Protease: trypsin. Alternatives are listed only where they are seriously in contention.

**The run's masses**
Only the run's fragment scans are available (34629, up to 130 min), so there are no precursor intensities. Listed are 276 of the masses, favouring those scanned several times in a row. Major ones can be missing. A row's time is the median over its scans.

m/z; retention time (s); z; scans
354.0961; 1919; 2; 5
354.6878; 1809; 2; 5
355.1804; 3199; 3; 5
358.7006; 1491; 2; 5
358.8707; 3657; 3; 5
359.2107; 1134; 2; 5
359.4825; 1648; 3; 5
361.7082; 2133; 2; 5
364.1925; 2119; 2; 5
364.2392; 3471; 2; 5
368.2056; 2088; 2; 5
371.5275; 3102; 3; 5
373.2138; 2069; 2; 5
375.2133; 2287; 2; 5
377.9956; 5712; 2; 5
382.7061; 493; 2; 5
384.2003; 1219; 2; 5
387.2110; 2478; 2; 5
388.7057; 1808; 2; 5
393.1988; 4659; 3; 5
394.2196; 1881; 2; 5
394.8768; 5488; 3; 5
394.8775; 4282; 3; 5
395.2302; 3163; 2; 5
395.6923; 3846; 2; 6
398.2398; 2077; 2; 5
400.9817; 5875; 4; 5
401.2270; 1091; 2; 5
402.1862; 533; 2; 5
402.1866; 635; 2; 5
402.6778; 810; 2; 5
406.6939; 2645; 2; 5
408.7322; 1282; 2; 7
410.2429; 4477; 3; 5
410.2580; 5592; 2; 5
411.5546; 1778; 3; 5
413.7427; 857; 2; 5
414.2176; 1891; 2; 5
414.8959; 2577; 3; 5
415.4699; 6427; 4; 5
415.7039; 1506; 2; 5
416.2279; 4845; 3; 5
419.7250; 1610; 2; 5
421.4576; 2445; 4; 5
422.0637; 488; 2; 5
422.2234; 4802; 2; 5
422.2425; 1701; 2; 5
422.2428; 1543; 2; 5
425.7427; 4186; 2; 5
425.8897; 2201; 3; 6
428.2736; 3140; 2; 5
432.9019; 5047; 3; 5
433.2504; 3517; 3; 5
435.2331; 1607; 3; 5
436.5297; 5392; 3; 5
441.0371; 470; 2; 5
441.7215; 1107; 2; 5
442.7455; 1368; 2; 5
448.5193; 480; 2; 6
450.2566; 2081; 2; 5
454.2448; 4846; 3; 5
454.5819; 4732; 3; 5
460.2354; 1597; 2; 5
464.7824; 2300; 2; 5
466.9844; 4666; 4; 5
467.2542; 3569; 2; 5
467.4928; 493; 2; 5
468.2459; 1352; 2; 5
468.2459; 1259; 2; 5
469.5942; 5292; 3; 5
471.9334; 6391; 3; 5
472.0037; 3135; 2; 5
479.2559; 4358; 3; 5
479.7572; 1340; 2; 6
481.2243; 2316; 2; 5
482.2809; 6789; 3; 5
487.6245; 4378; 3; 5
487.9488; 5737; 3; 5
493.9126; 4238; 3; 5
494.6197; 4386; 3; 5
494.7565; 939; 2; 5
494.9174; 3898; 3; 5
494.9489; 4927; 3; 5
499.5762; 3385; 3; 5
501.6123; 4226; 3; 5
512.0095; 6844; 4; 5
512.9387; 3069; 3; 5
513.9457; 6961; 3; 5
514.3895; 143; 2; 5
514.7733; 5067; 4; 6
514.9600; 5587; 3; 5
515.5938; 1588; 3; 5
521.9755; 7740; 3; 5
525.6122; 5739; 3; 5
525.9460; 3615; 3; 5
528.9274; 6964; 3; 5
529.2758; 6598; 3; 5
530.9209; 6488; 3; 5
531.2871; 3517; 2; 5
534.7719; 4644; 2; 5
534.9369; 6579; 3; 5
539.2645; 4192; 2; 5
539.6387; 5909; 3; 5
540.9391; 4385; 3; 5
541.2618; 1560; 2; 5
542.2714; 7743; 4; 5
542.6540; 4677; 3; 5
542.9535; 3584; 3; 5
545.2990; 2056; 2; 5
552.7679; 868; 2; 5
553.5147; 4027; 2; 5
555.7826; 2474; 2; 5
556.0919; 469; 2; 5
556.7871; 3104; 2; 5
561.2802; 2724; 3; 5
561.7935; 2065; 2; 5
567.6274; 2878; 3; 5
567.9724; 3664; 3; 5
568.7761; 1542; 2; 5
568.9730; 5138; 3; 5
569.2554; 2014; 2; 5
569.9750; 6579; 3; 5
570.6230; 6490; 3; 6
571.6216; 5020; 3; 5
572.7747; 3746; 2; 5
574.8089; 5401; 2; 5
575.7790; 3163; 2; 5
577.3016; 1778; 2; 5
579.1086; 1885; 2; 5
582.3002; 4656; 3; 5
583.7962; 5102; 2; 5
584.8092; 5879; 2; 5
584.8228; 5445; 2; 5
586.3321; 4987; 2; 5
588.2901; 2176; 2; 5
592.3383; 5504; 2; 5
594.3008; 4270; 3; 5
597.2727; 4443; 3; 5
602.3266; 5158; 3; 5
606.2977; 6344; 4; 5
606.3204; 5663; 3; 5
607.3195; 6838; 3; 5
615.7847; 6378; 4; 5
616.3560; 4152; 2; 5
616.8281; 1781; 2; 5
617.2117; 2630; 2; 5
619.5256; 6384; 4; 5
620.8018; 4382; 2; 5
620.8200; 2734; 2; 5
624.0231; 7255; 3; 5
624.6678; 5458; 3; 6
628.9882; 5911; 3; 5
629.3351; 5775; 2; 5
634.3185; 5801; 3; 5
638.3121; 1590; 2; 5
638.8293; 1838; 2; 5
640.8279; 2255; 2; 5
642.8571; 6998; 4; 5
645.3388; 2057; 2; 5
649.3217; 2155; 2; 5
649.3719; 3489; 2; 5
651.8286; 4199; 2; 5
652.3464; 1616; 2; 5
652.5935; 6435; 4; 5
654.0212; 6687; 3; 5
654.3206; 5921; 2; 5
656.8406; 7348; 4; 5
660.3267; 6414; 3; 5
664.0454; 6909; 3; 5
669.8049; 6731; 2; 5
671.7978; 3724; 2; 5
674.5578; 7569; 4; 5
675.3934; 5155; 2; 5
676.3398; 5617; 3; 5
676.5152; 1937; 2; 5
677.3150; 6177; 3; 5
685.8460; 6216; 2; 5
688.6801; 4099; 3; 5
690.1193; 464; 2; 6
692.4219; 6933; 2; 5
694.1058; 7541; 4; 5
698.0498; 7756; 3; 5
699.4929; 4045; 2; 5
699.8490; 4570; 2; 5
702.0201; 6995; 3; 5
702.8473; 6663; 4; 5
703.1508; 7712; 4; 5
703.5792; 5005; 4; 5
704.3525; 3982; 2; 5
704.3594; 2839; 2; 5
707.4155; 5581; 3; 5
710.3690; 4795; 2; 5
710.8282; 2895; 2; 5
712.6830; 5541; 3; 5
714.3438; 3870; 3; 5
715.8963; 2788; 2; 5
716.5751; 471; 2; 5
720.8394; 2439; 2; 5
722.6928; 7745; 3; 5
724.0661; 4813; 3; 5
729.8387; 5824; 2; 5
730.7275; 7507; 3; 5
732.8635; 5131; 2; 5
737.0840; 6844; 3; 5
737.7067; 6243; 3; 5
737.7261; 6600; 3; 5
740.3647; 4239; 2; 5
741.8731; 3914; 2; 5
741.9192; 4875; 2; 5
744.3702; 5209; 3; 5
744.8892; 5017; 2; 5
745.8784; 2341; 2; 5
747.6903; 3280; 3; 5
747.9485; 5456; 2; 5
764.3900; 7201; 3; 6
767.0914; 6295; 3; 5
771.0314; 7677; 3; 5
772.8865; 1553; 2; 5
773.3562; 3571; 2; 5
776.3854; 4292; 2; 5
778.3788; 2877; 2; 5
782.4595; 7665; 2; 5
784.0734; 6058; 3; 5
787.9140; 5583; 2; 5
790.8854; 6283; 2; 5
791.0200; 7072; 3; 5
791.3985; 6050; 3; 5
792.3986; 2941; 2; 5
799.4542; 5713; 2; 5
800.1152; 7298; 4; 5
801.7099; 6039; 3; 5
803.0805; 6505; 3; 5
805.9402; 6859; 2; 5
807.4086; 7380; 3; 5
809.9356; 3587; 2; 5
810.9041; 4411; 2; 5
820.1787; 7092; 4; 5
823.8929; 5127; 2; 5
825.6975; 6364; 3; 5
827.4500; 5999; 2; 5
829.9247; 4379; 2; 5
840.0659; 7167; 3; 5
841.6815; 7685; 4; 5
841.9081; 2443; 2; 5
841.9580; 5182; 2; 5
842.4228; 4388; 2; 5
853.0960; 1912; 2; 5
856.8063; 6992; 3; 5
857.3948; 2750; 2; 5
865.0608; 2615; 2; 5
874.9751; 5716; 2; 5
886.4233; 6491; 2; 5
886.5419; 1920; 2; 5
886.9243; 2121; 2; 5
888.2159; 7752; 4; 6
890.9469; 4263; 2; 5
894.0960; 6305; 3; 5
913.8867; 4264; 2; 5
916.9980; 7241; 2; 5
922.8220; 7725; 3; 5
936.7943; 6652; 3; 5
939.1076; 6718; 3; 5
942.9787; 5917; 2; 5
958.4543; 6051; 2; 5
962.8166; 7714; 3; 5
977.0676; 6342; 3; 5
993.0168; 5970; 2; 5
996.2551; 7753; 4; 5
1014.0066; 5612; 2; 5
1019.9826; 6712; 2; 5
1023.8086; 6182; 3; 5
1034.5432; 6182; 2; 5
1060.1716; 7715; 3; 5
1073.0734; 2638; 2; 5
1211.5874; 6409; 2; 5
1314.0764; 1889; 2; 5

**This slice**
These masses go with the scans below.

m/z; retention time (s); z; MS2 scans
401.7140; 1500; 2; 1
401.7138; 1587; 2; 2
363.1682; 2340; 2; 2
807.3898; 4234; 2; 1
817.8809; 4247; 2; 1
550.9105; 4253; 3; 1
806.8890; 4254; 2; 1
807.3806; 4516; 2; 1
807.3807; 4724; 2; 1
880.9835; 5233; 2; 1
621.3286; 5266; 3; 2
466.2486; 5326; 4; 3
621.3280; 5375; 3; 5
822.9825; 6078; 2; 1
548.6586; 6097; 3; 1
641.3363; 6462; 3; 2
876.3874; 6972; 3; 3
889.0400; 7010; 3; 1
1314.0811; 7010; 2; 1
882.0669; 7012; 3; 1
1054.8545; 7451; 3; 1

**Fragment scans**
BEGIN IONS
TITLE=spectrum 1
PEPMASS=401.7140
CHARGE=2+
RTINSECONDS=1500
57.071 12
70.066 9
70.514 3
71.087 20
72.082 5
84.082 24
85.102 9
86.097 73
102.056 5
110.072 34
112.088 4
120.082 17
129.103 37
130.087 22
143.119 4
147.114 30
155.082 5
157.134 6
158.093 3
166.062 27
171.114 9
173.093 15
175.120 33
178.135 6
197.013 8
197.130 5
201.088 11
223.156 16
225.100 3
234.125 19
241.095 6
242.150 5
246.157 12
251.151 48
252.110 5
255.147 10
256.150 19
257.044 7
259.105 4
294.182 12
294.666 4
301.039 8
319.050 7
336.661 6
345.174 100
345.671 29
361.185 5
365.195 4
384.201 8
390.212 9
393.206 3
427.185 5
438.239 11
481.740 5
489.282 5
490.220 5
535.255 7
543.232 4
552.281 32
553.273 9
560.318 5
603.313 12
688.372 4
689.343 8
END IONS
Matches: {"LHNGSFK": "almost certain"}
Peaks accounted for: 84.08 -> imm. K-NH3, 86.10 -> imm. L/I, 110.07 -> imm. H, 120.08 -> imm. F, 129.10 -> y1-H2O, 130.09 -> y1-NH3, 147.11 -> y1, 223.16 -> a2, 241.10 -> int. NGS-H2O, 251.15 -> b2, 252.11 -> int. HN, 259.11 -> int. NGS, 294.18 -> y2, 336.66 -> y6-NH3++, 345.17 -> y6++, 365.20 -> b3, 393.21 -> parent-NH3++, 438.24 -> y4, 535.26 -> y5-NH3, 552.28 -> y5, 689.34 -> y6
Probable second peptide in the scan: LGAAVGASR, 2+, precursor 401.23. Ions: 171.11 -> b2, 175.12 -> y1, 242.15 -> b3, 390.21 -> y4, 489.28 -> y5, 560.32 -> y6, 688.37 -> y8

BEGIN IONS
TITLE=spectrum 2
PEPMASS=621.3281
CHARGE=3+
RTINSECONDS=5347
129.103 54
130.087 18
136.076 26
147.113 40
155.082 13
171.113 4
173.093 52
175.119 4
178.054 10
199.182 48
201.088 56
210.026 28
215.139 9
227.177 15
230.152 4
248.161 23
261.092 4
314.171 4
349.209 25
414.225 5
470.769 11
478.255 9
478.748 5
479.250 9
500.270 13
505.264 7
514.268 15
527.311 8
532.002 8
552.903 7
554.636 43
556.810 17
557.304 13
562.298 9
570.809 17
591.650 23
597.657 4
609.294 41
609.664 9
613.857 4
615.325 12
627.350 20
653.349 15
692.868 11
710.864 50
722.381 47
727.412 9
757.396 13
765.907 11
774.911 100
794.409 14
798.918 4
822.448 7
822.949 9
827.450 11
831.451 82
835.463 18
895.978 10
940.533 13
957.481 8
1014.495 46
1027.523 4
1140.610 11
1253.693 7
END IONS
Matches: {"AEIKDRENALIMETTK": "almost certain"}
Peaks accounted for: 129.10 -> y1-H2O, 130.09 -> y1-NH3, 147.11 -> y1, 173.09 -> a2, 199.18 -> int. LI-CO, 201.09 -> b2, 227.18 -> int. LI, 230.15 -> y2-H2O, 248.16 -> y2, 261.09 -> int. ME, 314.17 -> b3, 349.21 -> y3, 478.26 -> y4, 478.75 -> b8++, 505.26 -> b9-H2O++, 514.27 -> b9++, 554.64 -> y14+++, 562.30 -> b10-NH3++, 570.81 -> b10++, 597.66 -> y15+++, 609.29 -> y5, 615.33 -> parent-H2O+++, 627.35 -> b11++, 653.35 -> y11++, 692.87 -> b12++, 710.86 -> y12++, 722.38 -> y6, 757.40 -> b13++, 765.91 -> y13-H2O++, 774.91 -> y13++, 798.92 -> b14-H2O++, 822.45 -> y14-H2O++, 822.95 -> y14-NH3++, 831.45 -> y14++, 835.46 -> y7, 895.98 -> y15++, 1027.52 -> b9, 1140.61 -> b10, 1253.69 -> b11

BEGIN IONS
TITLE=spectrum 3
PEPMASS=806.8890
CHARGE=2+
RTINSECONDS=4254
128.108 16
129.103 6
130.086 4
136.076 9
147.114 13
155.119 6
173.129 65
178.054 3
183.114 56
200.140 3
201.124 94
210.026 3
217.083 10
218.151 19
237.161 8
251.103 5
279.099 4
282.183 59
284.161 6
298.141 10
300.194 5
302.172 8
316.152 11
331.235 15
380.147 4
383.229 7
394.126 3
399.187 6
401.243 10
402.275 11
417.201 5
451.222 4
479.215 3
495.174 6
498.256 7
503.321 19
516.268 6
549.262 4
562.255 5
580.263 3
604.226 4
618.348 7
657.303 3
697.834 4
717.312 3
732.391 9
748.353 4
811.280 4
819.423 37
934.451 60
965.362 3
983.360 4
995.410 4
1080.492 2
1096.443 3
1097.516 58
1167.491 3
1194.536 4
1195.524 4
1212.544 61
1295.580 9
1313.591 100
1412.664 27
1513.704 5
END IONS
Matches: {"VTVTDYDSNDTALAK": "almost certain"}
Peaks accounted for: 129.10 -> y1-H2O, 130.09 -> y1-NH3, 136.08 -> imm. Y, 147.11 -> y1, 173.13 -> a2, 183.11 -> b2-H2O, 200.14 -> y2-H2O, 201.12 -> b2, 217.08 -> int. TD, 218.15 -> y2, 251.10 -> int. DY-CO, 279.10 -> int. DY, 282.18 -> b3-H2O, 284.16 -> int. TVT-H2O, 298.14 -> int. VTD-H2O, 300.19 -> b3, 302.17 -> int. TVT, 316.15 -> int. VTD, 331.24 -> y3, 380.15 -> int. TDY, 383.23 -> b4-H2O, 394.13 -> int. DYD, 401.24 -> b4, 402.28 -> y4, 417.20 -> int. TVTD, 479.22 -> int. VTDY, 495.17 -> int. TDYD, 498.26 -> b5-H2O, 503.32 -> y5, 516.27 -> b5, 549.26 -> y10++, 618.35 -> y6, 657.30 -> y12++, 697.83 -> y13-H2O++, 732.39 -> y7, 748.35 -> y14-H2O++, 819.42 -> y8, 934.45 -> y9, 1080.49 -> y10-NH3, 1097.52 -> y10, 1194.54 -> y11-H2O, 1195.52 -> y11-NH3, 1212.54 -> y11, 1295.58 -> y12-H2O, 1313.59 -> y12, 1412.66 -> y13, 1513.70 -> y14

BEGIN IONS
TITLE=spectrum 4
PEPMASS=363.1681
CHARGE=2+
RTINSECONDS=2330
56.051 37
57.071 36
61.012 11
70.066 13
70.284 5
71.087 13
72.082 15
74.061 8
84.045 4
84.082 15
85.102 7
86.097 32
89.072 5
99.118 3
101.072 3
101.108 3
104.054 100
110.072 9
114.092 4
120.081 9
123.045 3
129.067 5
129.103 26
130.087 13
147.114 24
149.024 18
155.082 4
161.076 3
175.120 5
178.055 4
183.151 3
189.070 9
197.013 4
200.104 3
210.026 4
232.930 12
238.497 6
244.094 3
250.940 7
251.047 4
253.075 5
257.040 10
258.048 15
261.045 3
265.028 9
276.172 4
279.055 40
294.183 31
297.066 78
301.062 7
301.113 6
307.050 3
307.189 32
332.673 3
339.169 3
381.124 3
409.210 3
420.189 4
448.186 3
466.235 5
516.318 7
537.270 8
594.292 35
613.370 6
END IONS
Matches: {"MGAGDFK": "almost certain"}
Peaks accounted for: 84.08 -> imm. K-NH3, 101.11 -> imm. K, 104.05 -> imm. M, 120.08 -> imm. F, 129.10 -> y1-H2O, 130.09 -> y1-NH3, 147.11 -> y1, 161.08 -> a2, 189.07 -> b2, 244.09 -> int. AGD, 276.17 -> y2-H2O, 294.18 -> y2, 409.21 -> y3, 466.24 -> y4, 537.27 -> y5, 594.29 -> y6

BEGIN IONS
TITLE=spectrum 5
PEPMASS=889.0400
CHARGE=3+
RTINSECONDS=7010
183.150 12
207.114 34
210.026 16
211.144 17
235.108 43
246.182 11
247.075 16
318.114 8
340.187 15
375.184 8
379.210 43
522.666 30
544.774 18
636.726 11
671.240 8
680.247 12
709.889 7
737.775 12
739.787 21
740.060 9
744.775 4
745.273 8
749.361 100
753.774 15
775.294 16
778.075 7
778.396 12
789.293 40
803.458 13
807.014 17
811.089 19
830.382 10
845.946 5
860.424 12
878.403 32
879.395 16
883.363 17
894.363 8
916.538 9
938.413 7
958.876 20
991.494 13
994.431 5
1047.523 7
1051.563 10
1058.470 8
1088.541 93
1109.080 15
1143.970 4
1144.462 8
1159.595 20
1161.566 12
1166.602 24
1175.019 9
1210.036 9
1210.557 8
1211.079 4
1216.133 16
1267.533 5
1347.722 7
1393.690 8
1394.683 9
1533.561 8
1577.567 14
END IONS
Matches: {"MDASQEQTDVESFAPLEPSADGFR with a calcium ion in place of two protons (+37.947 Da); the site is not settled": "about even"}
Peaks accounted for: 247.08 -> b2, 318.11 -> b3, 340.19 -> int. PLE, 375.18 -> y7++, 379.21 -> y3, 544.77 -> y10++, 749.36 -> y7, 878.40 -> y8, 883.36 -> parent-NH3+++, 938.41 -> y17++, 991.49 -> y9, 1088.54 -> y10, 1159.60 -> y11, 1210.04 -> y22++, 1267.53 -> y23++, 1393.69 -> y13, 1394.68 -> y13 isotope, 1577.57 -> b14

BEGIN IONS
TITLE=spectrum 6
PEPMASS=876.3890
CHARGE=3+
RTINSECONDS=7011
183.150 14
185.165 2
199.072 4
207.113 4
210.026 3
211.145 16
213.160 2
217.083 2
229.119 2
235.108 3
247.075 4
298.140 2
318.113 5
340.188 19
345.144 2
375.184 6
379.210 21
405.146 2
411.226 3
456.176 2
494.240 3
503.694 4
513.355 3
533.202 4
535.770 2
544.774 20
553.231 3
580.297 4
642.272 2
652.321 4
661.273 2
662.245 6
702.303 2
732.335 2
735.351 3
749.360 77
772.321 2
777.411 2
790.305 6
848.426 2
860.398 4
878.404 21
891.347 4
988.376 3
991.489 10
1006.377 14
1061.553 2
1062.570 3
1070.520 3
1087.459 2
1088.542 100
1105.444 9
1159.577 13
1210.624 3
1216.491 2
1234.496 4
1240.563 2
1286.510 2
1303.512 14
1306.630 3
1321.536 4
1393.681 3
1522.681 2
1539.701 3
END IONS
Matches: {"MDASQEQTDVESFAPLEPSADGFR": "almost certain"}
Peaks accounted for: 183.15 -> int. PL-CO, 199.07 -> int. TD-H2O, 207.11 -> int. SF-CO, 211.15 -> int. PL, 217.08 -> int. TD, 229.12 -> int. VE, 235.11 -> int. SF, 247.08 -> b2, 318.11 -> b3, 340.19 -> int. PLE, 345.14 -> int. SQE, 375.18 -> y7++, 379.21 -> y3, 405.15 -> b4, 411.23 -> int. APLE, 494.24 -> y4, 533.20 -> b5, 535.77 -> y10-H2O++, 544.77 -> y10++, 580.30 -> y11++, 662.25 -> b6, 732.34 -> y7-NH3, 749.36 -> y7, 790.31 -> b7, 860.40 -> y8-H2O, 878.40 -> y8, 891.35 -> b8, 988.38 -> b9-H2O, 991.49 -> y9, 1006.38 -> b9, 1070.52 -> y10-H2O, 1088.54 -> y10, 1105.44 -> b10, 1159.58 -> y11, 1216.49 -> b11-H2O, 1234.50 -> b11, 1303.51 -> b12-H2O, 1321.54 -> b12, 1393.68 -> y13

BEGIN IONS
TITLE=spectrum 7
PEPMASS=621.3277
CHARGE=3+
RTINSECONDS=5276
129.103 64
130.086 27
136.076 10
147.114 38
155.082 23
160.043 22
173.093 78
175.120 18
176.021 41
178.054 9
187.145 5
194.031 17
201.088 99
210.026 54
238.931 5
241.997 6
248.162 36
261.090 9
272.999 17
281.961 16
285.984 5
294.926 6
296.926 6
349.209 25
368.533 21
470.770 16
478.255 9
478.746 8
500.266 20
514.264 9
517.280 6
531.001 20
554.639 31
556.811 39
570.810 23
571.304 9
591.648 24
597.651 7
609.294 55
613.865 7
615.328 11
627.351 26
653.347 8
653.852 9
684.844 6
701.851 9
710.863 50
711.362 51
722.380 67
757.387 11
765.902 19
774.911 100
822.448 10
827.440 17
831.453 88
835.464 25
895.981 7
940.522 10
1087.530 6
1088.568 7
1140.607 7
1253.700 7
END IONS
The same precursor as scan 2. Recurring here: scan 2's y7, y11++, y12++, y13++, y14++, y14+++, y15++ and y15+++.
Matches: {"AEIKDRENALIMETTK": "almost certain"}
Peaks accounted for: 129.10 -> y1-H2O, 130.09 -> y1-NH3, 147.11 -> y1, 173.09 -> a2, 201.09 -> b2, 248.16 -> y2, 261.09 -> int. ME, 349.21 -> y3, 478.26 -> y4, 478.75 -> b8++, 514.26 -> b9++, 554.64 -> y14+++, 570.81 -> b10++, 597.65 -> y15+++, 609.29 -> y5, 615.33 -> parent-H2O+++, 627.35 -> b11++, 653.35 -> y11++, 653.85 -> y11++ isotope, 701.85 -> y12-H2O++, 710.86 -> y12++, 711.36 -> y12++ isotope, 722.38 -> y6, 757.39 -> b13++, 765.90 -> y13-H2O++, 774.91 -> y13++, 822.45 -> y14-H2O++, 831.45 -> y14++, 835.46 -> y7, 895.98 -> y15++, 1140.61 -> b10, 1253.70 -> b11

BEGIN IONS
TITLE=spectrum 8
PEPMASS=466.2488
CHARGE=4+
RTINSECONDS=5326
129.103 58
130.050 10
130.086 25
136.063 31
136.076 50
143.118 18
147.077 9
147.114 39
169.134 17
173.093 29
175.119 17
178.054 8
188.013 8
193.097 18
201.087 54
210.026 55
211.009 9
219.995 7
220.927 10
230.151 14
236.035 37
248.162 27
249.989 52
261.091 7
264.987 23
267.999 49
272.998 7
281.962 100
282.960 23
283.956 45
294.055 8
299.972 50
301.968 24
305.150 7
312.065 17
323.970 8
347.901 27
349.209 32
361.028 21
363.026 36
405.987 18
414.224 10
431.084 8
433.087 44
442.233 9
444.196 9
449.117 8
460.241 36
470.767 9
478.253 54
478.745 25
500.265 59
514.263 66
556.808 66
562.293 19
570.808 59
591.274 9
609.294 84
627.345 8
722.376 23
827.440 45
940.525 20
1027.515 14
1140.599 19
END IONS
Same neutral mass as scan 2, at another charge and at about the same time. Shared peaks include that scan's b10++, b11++, y1, y2, y3, y4, y5 and y6.
Matches: {"AEIKDRENALIMETTK": "almost certain"}
Peaks accounted for: 129.10 -> y1-H2O, 130.09 -> y1-NH3, 147.11 -> y1, 173.09 -> a2, 201.09 -> b2, 230.15 -> y2-H2O, 248.16 -> y2, 305.15 -> y5++, 349.21 -> y3, 460.24 -> y4-H2O, 478.25 -> y4, 478.75 -> b8++, 514.26 -> b9++, 562.29 -> b10-NH3++, 570.81 -> b10++, 591.27 -> y5-H2O, 609.29 -> y5, 627.35 -> b11++, 722.38 -> y6, 1027.52 -> b9, 1140.60 -> b10

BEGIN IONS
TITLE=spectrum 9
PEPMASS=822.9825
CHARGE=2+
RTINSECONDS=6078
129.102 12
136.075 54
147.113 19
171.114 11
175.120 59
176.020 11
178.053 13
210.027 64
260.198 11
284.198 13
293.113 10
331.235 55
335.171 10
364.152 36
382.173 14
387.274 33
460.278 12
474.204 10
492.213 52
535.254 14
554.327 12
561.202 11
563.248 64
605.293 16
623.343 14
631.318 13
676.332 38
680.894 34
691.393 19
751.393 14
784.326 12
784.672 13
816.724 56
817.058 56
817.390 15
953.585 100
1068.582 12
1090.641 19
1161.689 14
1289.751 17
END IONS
Matches: {"VALAGAAHPQILDVIR via the M+1 peak": "almost certain"}
Peaks accounted for: 171.11 -> b2, 175.12 -> y1, 284.20 -> b3, 387.27 -> y3, 554.33 -> b7, 680.89 -> y13++, 691.39 -> b8, 953.59 -> y8, 1090.64 -> y9, 1161.69 -> y10, 1289.75 -> y12

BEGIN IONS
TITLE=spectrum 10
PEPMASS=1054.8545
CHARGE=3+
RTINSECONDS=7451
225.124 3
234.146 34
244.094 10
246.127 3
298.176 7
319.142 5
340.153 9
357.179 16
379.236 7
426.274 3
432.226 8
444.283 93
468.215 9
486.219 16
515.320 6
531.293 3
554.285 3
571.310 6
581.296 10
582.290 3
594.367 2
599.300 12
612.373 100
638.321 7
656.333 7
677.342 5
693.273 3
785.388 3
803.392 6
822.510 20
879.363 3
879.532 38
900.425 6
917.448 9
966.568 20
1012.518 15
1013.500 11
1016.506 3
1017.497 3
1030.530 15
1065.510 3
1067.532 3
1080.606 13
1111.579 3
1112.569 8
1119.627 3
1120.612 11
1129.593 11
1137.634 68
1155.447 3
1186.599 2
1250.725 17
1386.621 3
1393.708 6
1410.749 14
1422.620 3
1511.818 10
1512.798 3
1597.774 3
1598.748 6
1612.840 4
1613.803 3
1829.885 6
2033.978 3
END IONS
Matches: {"ELDQIGFNLVGFGC(+57.02)TTC(+57.02)IGNSGPLPAPISK": "almost certain"}
Peaks accounted for: 225.12 -> b2-H2O, 234.15 -> y2, 244.09 -> int. DQ, 298.18 -> y6-NH3++, 319.14 -> int. GFN, 340.15 -> b3-H2O, 357.18 -> int. LDQ, 379.24 -> int. PLPA, 426.27 -> y4-H2O, 432.23 -> int. IGFN, 444.28 -> y4, 468.22 -> b4-H2O, 486.22 -> b4, 515.32 -> y5, 571.31 -> a5, 581.30 -> b5-H2O, 594.37 -> y6-H2O, 599.30 -> b5, 612.37 -> y6, 638.32 -> b6-H2O, 656.33 -> b6, 785.39 -> b7-H2O, 803.39 -> b7, 822.51 -> y8, 879.53 -> y9, 900.43 -> b8-NH3, 917.45 -> b8, 966.57 -> y10, 1012.52 -> b9-H2O, 1013.50 -> b9-NH3, 1017.50 -> y20++, 1030.53 -> b9, 1080.61 -> y11, 1111.58 -> b10-H2O, 1112.57 -> b10-NH3, 1119.63 -> y12-H2O, 1120.61 -> y12-NH3, 1129.59 -> b10, 1137.63 -> y12, 1186.60 -> b11, 1250.73 -> y13, 1393.71 -> y14-NH3, 1410.75 -> y14, 1511.82 -> y15, 1612.84 -> y16, 1829.89 -> y18, 2033.98 -> y20

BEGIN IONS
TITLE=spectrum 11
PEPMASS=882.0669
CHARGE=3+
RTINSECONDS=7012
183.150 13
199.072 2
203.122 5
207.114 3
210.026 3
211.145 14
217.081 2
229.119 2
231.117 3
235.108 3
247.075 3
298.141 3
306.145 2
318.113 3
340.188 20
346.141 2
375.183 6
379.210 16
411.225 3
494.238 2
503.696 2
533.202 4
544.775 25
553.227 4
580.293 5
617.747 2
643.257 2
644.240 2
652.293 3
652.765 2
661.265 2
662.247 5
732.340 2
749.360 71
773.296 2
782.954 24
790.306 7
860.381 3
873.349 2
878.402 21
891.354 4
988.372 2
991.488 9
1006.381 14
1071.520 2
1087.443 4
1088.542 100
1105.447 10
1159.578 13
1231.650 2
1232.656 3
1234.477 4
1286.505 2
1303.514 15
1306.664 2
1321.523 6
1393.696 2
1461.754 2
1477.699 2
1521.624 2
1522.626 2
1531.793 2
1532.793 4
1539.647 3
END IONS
Matches: {"MDASQEQTDVESFAP(+15.99)LEPSADGFR via the M+1 peak": "highly likely"}
Peaks accounted for: 199.07 -> int. TD-H2O, 207.11 -> int. SF-CO, 217.08 -> int. TD, 229.12 -> int. VE, 235.11 -> int. SF, 247.08 -> b2, 306.15 -> int. SFA, 318.11 -> b3, 340.19 -> int. LEP, 375.18 -> y7++, 379.21 -> y3, 494.24 -> y4, 533.20 -> b5, 644.24 -> b6-H2O, 662.25 -> b6, 732.34 -> y7-NH3, 749.36 -> y7, 790.31 -> b7, 873.35 -> b8-H2O, 878.40 -> y8, 891.35 -> b8, 988.37 -> b9-H2O, 991.49 -> y9, 1006.38 -> b9, 1087.44 -> b10-H2O, 1105.45 -> b10, 1303.51 -> b12-H2O, 1321.52 -> b12, 1521.62 -> b14-H2O, 1522.63 -> b14-H2O isotope

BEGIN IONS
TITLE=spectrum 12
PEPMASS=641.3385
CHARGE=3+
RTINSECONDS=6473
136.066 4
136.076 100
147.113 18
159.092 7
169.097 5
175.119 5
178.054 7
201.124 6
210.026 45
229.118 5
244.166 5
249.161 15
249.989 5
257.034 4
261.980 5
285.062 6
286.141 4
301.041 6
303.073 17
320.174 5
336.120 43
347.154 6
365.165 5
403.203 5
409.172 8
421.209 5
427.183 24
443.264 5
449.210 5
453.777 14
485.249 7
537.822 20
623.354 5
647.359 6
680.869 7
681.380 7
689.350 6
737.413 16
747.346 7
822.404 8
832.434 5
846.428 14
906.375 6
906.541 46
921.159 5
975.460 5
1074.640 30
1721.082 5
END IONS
Matches: {"GDYILDGNPAPHDILAIK": "highly likely"}
Peaks accounted for: 136.08 -> imm. Y, 147.11 -> y1, 169.10 -> int. PA, 201.12 -> int. LD-CO, 229.12 -> int. LD, 286.14 -> int. LDG, 336.12 -> b3, 421.21 -> a4, 449.21 -> b4, 453.78 -> y8++, 537.82 -> y10++, 623.35 -> y12++, 647.36 -> int. PHDILA, 680.87 -> y13++, 737.41 -> y14++, 906.54 -> y8, 1074.64 -> y10

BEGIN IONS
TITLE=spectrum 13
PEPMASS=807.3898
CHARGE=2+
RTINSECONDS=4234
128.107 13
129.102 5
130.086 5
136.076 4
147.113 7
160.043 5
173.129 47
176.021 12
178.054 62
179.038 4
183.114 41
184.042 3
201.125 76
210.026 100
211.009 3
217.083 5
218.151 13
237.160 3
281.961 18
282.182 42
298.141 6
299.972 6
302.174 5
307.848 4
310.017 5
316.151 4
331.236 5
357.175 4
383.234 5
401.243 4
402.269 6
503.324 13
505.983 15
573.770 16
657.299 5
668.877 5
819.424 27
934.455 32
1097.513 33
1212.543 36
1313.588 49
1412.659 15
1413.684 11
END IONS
Matches: {"VTVTDYDSNDTALAK via the M+1 peak": "almost certain"}
Peaks accounted for: 129.10 -> y1-H2O, 130.09 -> y1-NH3, 136.08 -> imm. Y, 147.11 -> y1, 173.13 -> a2, 183.11 -> b2-H2O, 201.13 -> b2, 217.08 -> int. TD, 218.15 -> y2, 282.18 -> b3-H2O, 298.14 -> int. VTD-H2O, 302.17 -> int. TVT, 316.15 -> int. VTD, 331.24 -> y3, 383.23 -> b4-H2O, 401.24 -> b4, 402.27 -> y4, 503.32 -> y5, 657.30 -> y12++, 819.42 -> y8, 934.46 -> y9, 1097.51 -> y10, 1212.54 -> y11, 1313.59 -> y12, 1412.66 -> y13

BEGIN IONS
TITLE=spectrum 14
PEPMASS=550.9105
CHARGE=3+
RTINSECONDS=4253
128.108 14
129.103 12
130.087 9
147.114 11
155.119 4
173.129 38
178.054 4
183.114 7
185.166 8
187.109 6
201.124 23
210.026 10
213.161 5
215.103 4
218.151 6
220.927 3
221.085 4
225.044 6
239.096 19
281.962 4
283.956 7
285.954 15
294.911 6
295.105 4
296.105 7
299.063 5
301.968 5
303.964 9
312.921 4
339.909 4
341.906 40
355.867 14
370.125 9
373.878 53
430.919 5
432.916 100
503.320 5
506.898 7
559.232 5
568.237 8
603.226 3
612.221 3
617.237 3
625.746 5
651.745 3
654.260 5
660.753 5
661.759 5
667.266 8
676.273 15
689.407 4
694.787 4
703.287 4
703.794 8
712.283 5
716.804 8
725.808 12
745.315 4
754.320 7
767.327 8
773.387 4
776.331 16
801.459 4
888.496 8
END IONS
Against scan 3, the neutral mass is about 37.95 Da heavier. Shared peaks include that scan's b2, y1, y2 and y5. Shifted by that mass, divided by the ion's charge: that scan's y10++ to 568.24, y12++ to 676.27.
Matches: {"VTVTDYDSNDTALAK + a calcium ion in place of two protons (+37.947 Da) (site open)": "highly likely"}
Peaks accounted for: 129.10 -> y1-H2O, 130.09 -> y1-NH3, 147.11 -> y1, 173.13 -> a2, 183.11 -> b2-H2O, 201.12 -> b2, 218.15 -> y2, 503.32 -> y5, 559.23 -> y10-H2O++, 568.24 -> y10++, 617.24 -> y11-NH3++, 625.75 -> y11++, 667.27 -> y12-H2O++, 676.27 -> y12++, 716.80 -> y13-H2O++, 725.81 -> y13++, 767.33 -> y14-H2O++, 776.33 -> y14++

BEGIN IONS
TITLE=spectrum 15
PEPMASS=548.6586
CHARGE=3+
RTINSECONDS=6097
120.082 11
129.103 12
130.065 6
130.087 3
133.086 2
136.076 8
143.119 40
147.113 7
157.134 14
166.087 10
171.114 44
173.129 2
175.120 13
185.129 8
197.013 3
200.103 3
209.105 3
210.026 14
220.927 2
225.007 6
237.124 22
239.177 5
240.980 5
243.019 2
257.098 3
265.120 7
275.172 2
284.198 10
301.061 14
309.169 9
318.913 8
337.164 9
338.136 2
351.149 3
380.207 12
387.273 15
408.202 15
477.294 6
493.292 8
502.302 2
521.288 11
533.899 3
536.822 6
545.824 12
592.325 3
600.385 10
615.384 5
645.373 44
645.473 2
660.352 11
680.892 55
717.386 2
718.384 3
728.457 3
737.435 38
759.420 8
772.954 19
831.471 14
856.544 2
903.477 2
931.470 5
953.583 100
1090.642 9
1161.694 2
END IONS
Matches: {"VALAGAAHPQILDVIR": "almost certain"}
Peaks accounted for: 143.12 -> a2, 157.13 -> int. AL-CO, 171.11 -> b2, 175.12 -> y1, 185.13 -> int. AL, 200.10 -> int. AGA, 209.11 -> int. AH, 284.20 -> b3, 337.16 -> int. GAAH, 387.27 -> y3, 477.29 -> y8++, 502.30 -> y4, 536.82 -> y9-H2O++, 545.82 -> y9++, 615.38 -> y5, 645.37 -> y12++, 680.89 -> y13++, 737.44 -> y14++, 772.95 -> y15++, 953.58 -> y8, 1090.64 -> y9

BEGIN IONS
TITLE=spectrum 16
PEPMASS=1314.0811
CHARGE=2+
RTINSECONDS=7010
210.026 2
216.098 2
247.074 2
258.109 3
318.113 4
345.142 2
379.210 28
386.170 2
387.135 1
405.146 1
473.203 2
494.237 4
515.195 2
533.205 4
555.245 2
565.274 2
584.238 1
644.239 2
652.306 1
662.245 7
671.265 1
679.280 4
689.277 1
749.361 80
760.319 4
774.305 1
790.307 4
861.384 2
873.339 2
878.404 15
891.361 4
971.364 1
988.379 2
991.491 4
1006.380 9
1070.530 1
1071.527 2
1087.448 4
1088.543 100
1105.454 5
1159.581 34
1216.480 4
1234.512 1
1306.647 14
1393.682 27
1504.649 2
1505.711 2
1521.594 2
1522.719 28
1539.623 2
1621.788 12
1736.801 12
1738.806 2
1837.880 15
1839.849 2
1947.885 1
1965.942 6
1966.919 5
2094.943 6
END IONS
The same neutral mass as scan 6, at another charge and at about the same time. Recurring here: scan 6's y3, y4, y7, y8, y9, y10, y11 and y13.
Matches: {"MDASQEQTDVESFAPLEPSADGFR": "almost certain"}
Peaks accounted for: 216.10 -> int. SQ, 247.07 -> b2, 258.11 -> int. QE, 318.11 -> b3, 345.14 -> int. SQE, 379.21 -> y3, 386.17 -> int. QEQ, 387.14 -> b4-H2O, 405.15 -> b4, 473.20 -> int. SQEQ, 494.24 -> y4, 515.20 -> b5-H2O, 533.21 -> b5, 565.27 -> y5, 644.24 -> b6-H2O, 652.31 -> y6, 662.25 -> b6, 749.36 -> y7, 790.31 -> b7, 861.38 -> y8-NH3, 873.34 -> b8-H2O, 878.40 -> y8, 891.36 -> b8, 988.38 -> b9-H2O, 991.49 -> y9, 1006.38 -> b9, 1070.53 -> y10-H2O, 1071.53 -> y10-NH3, 1087.45 -> b10-H2O, 1088.54 -> y10, 1105.45 -> b10, 1159.58 -> y11, 1216.48 -> b11-H2O, 1306.65 -> y12, 1393.68 -> y13, 1505.71 -> y14-NH3, 1522.72 -> y14, 1539.62 -> b14, 1621.79 -> y15, 1736.80 -> y16, 1837.88 -> y17, 1965.94 -> y18

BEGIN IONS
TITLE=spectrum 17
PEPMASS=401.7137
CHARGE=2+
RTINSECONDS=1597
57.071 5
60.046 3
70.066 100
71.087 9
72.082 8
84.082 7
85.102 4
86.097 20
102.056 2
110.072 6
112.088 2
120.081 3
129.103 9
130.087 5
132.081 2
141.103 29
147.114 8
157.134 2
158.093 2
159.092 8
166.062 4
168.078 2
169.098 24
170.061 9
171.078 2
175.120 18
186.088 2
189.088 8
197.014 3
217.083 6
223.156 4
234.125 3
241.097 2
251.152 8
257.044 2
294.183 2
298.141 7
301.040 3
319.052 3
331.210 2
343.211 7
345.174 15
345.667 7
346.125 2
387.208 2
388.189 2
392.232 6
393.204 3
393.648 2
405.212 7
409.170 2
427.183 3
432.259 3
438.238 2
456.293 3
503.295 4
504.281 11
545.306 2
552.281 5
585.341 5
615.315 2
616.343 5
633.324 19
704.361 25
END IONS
The same precursor as scan 1, but 2 min later. The peaks in common include scan 1's b2, y1, y2, y4, y5 and y6++.
Matches: {"LHNGSFK": "almost certain"}
Peaks accounted for: 60.05 -> imm. S, 84.08 -> imm. K-NH3, 86.10 -> imm. L/I, 110.07 -> imm. H, 120.08 -> imm. F, 129.10 -> y1-H2O, 130.09 -> y1-NH3, 147.11 -> y1, 223.16 -> a2, 251.15 -> b2, 294.18 -> y2, 345.17 -> y6++, 393.20 -> parent-NH3++, 438.24 -> y4, 552.28 -> y5

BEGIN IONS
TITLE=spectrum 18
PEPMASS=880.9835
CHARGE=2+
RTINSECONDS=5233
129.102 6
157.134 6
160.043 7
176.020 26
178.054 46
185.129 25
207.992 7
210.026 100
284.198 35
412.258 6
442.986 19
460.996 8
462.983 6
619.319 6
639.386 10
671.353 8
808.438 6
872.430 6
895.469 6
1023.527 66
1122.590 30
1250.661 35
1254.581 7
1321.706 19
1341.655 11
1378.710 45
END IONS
Matches: {"AIVVGAGAVGASSAAYLQR": "almost certain"}
Peaks accounted for: 157.13 -> a2, 185.13 -> b2, 284.20 -> b3, 639.39 -> b8, 808.44 -> y7, 895.47 -> y8, 1023.53 -> y10, 1122.59 -> y11, 1250.66 -> y13, 1321.71 -> y14, 1378.71 -> y15

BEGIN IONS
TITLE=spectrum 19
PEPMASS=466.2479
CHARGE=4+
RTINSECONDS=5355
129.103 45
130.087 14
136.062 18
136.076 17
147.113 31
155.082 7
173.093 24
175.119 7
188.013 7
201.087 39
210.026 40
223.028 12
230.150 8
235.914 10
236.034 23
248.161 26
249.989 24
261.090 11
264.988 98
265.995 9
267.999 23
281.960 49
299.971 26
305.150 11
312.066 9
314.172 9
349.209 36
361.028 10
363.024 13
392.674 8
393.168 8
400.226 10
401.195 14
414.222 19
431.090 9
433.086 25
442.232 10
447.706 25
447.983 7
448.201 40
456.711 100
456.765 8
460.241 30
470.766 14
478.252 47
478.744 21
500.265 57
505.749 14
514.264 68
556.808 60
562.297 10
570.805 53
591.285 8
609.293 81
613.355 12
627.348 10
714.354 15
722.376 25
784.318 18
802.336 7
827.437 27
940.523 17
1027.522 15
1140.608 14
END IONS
Same neutral mass as scan 2, in a different charge state and at about the same time. The peaks in common include scan 2's b10++, b11++, y1, y2, y3, y4, y5 and y6.
Matches: {"AEIKDRENALIMETTK": "almost certain"}
Peaks accounted for: 129.10 -> y1-H2O, 130.09 -> y1-NH3, 147.11 -> y1, 173.09 -> a2, 201.09 -> b2, 230.15 -> y2-H2O, 248.16 -> y2, 305.15 -> y5++, 314.17 -> b3, 349.21 -> y3, 460.24 -> y4-H2O, 478.25 -> y4, 478.74 -> b8++, 505.75 -> b9-NH3++, 514.26 -> b9++, 562.30 -> b10-NH3++, 570.81 -> b10++, 591.29 -> y5-H2O, 609.29 -> y5, 627.35 -> b11++, 722.38 -> y6, 1027.52 -> b9, 1140.61 -> b10

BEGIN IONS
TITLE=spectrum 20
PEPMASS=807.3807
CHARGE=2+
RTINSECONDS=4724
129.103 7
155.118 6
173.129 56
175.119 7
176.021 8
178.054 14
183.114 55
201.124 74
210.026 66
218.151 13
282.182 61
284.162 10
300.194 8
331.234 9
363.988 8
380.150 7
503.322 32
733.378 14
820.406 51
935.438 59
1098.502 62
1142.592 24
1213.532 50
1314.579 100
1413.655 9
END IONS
Relative to scan 3, the neutral mass is about 0.98 Da heavier. Recurring here: that scan's b2, b3, y2, y3 and y5. Moved by the same mass: that scan's y7 to 733.38, y8 to 820.41, y9 to 935.44, y10 to 1098.50, y11 to 1213.53.
Matches: {"VTVTDYDSN(+0.98)DTALAK": "highly likely"}
Peaks accounted for: 129.10 -> y1-H2O, 173.13 -> a2, 183.11 -> b2-H2O, 201.12 -> b2, 218.15 -> y2, 282.18 -> b3-H2O, 300.19 -> b3, 331.23 -> y3, 380.15 -> int. TDY, 503.32 -> y5, 733.38 -> y7, 820.41 -> y8, 935.44 -> y9, 1098.50 -> y10, 1213.53 -> y11, 1314.58 -> y12, 1413.66 -> y13

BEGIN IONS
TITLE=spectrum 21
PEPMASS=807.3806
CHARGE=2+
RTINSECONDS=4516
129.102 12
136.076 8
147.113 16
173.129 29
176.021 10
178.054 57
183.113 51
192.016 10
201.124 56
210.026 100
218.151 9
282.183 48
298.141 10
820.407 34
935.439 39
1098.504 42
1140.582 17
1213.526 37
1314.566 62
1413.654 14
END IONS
The same precursor as scan 20, but 3 min earlier. The peaks in common include scan 20's b2, y2, y8, y9, y10, y11, y12 and y13.
Matches: {"VTVTDYDSN(+0.98)DTALAK": "highly likely"}
Peaks accounted for: 129.10 -> y1-H2O, 136.08 -> imm. Y, 147.11 -> y1, 173.13 -> a2, 183.11 -> b2-H2O, 201.12 -> b2, 218.15 -> y2, 282.18 -> b3-H2O, 820.41 -> y8, 935.44 -> y9, 1098.50 -> y10, 1213.53 -> y11, 1314.57 -> y12, 1413.65 -> y13

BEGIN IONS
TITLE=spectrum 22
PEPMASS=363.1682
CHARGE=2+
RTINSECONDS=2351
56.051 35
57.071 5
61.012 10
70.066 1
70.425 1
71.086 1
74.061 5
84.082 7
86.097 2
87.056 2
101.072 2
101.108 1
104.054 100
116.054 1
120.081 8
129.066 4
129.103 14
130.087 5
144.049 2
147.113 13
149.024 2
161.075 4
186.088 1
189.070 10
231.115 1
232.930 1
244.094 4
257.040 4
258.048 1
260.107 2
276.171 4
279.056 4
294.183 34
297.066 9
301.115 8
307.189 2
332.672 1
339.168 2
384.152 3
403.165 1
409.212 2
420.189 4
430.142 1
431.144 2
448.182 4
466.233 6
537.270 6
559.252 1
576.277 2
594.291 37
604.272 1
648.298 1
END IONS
The same precursor as scan 4 and at about the same time. Shared peaks include that scan's b2, y1, y2, y3, y4, y5 and y6.
Matches: {"MGAGDFK": "almost certain"}
Peaks accounted for: 84.08 -> imm. K-NH3, 101.07 -> int. GA-CO, 101.11 -> imm. K, 104.05 -> imm. M, 120.08 -> imm. F, 129.07 -> int. GA, 129.10 -> y1-H2O, 130.09 -> y1-NH3, 147.11 -> y1, 161.08 -> a2, 186.09 -> int. GAG, 189.07 -> b2, 244.09 -> int. AGD, 260.11 -> b3, 276.17 -> y2-H2O, 294.18 -> y2, 301.12 -> int. GAGD, 409.21 -> y3, 466.23 -> y4, 537.27 -> y5, 576.28 -> y6-H2O, 594.29 -> y6

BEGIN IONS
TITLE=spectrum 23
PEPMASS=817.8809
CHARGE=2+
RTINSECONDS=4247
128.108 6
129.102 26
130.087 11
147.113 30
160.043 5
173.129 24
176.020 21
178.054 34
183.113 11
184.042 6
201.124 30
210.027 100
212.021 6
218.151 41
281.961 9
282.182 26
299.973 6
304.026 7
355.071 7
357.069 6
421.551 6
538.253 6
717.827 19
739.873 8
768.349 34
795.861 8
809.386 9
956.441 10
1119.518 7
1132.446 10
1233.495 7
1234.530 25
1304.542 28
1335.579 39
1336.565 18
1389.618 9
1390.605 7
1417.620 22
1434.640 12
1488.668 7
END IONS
Against scan 3, this peptide measures about 21.98 Da heavier. Shared peaks include that scan's b2, y1 and y2. Shifted by that mass: that scan's b5 to 538.25, y11 to 1234.53, y12 to 1335.58, y13 to 1434.64.
Matches: {"VTVTDYDSNDTALAK with a sodium ion in place of a proton (+21.982 Da) (unlocalised)": "highly likely"}
Peaks accounted for: 129.10 -> y1-H2O, 130.09 -> y1-NH3, 147.11 -> y1, 173.13 -> a2, 183.11 -> b2-H2O, 201.12 -> b2, 218.15 -> y2, 282.18 -> b3-H2O, 538.25 -> b5, 717.83 -> y13++, 768.35 -> y14++, 1132.45 -> b10, 1233.50 -> b11, 1234.53 -> y11, 1304.54 -> b12, 1335.58 -> y12, 1389.62 -> a13, 1417.62 -> b13, 1434.64 -> y13, 1488.67 -> b14

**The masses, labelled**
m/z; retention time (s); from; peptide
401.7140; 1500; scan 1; LHNGSFK
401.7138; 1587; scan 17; LHNGSFK
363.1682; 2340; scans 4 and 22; MGAGDFK
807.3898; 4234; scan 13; VTVTDYDSNDTALAK via the M+1 peak
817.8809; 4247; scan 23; VTVTDYDSNDTALAK with a sodium ion in place of a proton (+21.982 Da) (unlocalised)
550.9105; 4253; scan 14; VTVTDYDSNDTALAK, carrying a calcium ion in place of two protons (+37.947 Da) at an undetermined site
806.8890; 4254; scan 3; VTVTDYDSNDTALAK
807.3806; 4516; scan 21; VTVTDYDSN(+0.98)DTALAK
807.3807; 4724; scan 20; VTVTDYDSN(+0.98)DTALAK
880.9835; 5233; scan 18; AIVVGAGAVGASSAAYLQR
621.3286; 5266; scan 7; AEIKDRENALIMETTK
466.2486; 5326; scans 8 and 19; AEIKDRENALIMETTK
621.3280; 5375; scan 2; AEIKDRENALIMETTK
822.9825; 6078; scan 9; VALAGAAHPQILDVIR via the M+1 peak
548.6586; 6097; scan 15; VALAGAAHPQILDVIR
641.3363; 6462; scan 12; GDYILDGNPAPHDILAIK
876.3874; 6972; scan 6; MDASQEQTDVESFAPLEPSADGFR
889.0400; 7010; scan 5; MDASQEQTDVESFAPLEPSADGFR and a calcium ion in place of two protons (+37.947 Da), position not fixed by the fragments (only a guess)
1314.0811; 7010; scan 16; MDASQEQTDVESFAPLEPSADGFR
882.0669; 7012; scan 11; MDASQEQTDVESFAP(+15.99)LEPSADGFR via the M+1 peak
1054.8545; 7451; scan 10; ELDQIGFNLVGFGC(+57.02)TTC(+57.02)IGNSGPLPAPISK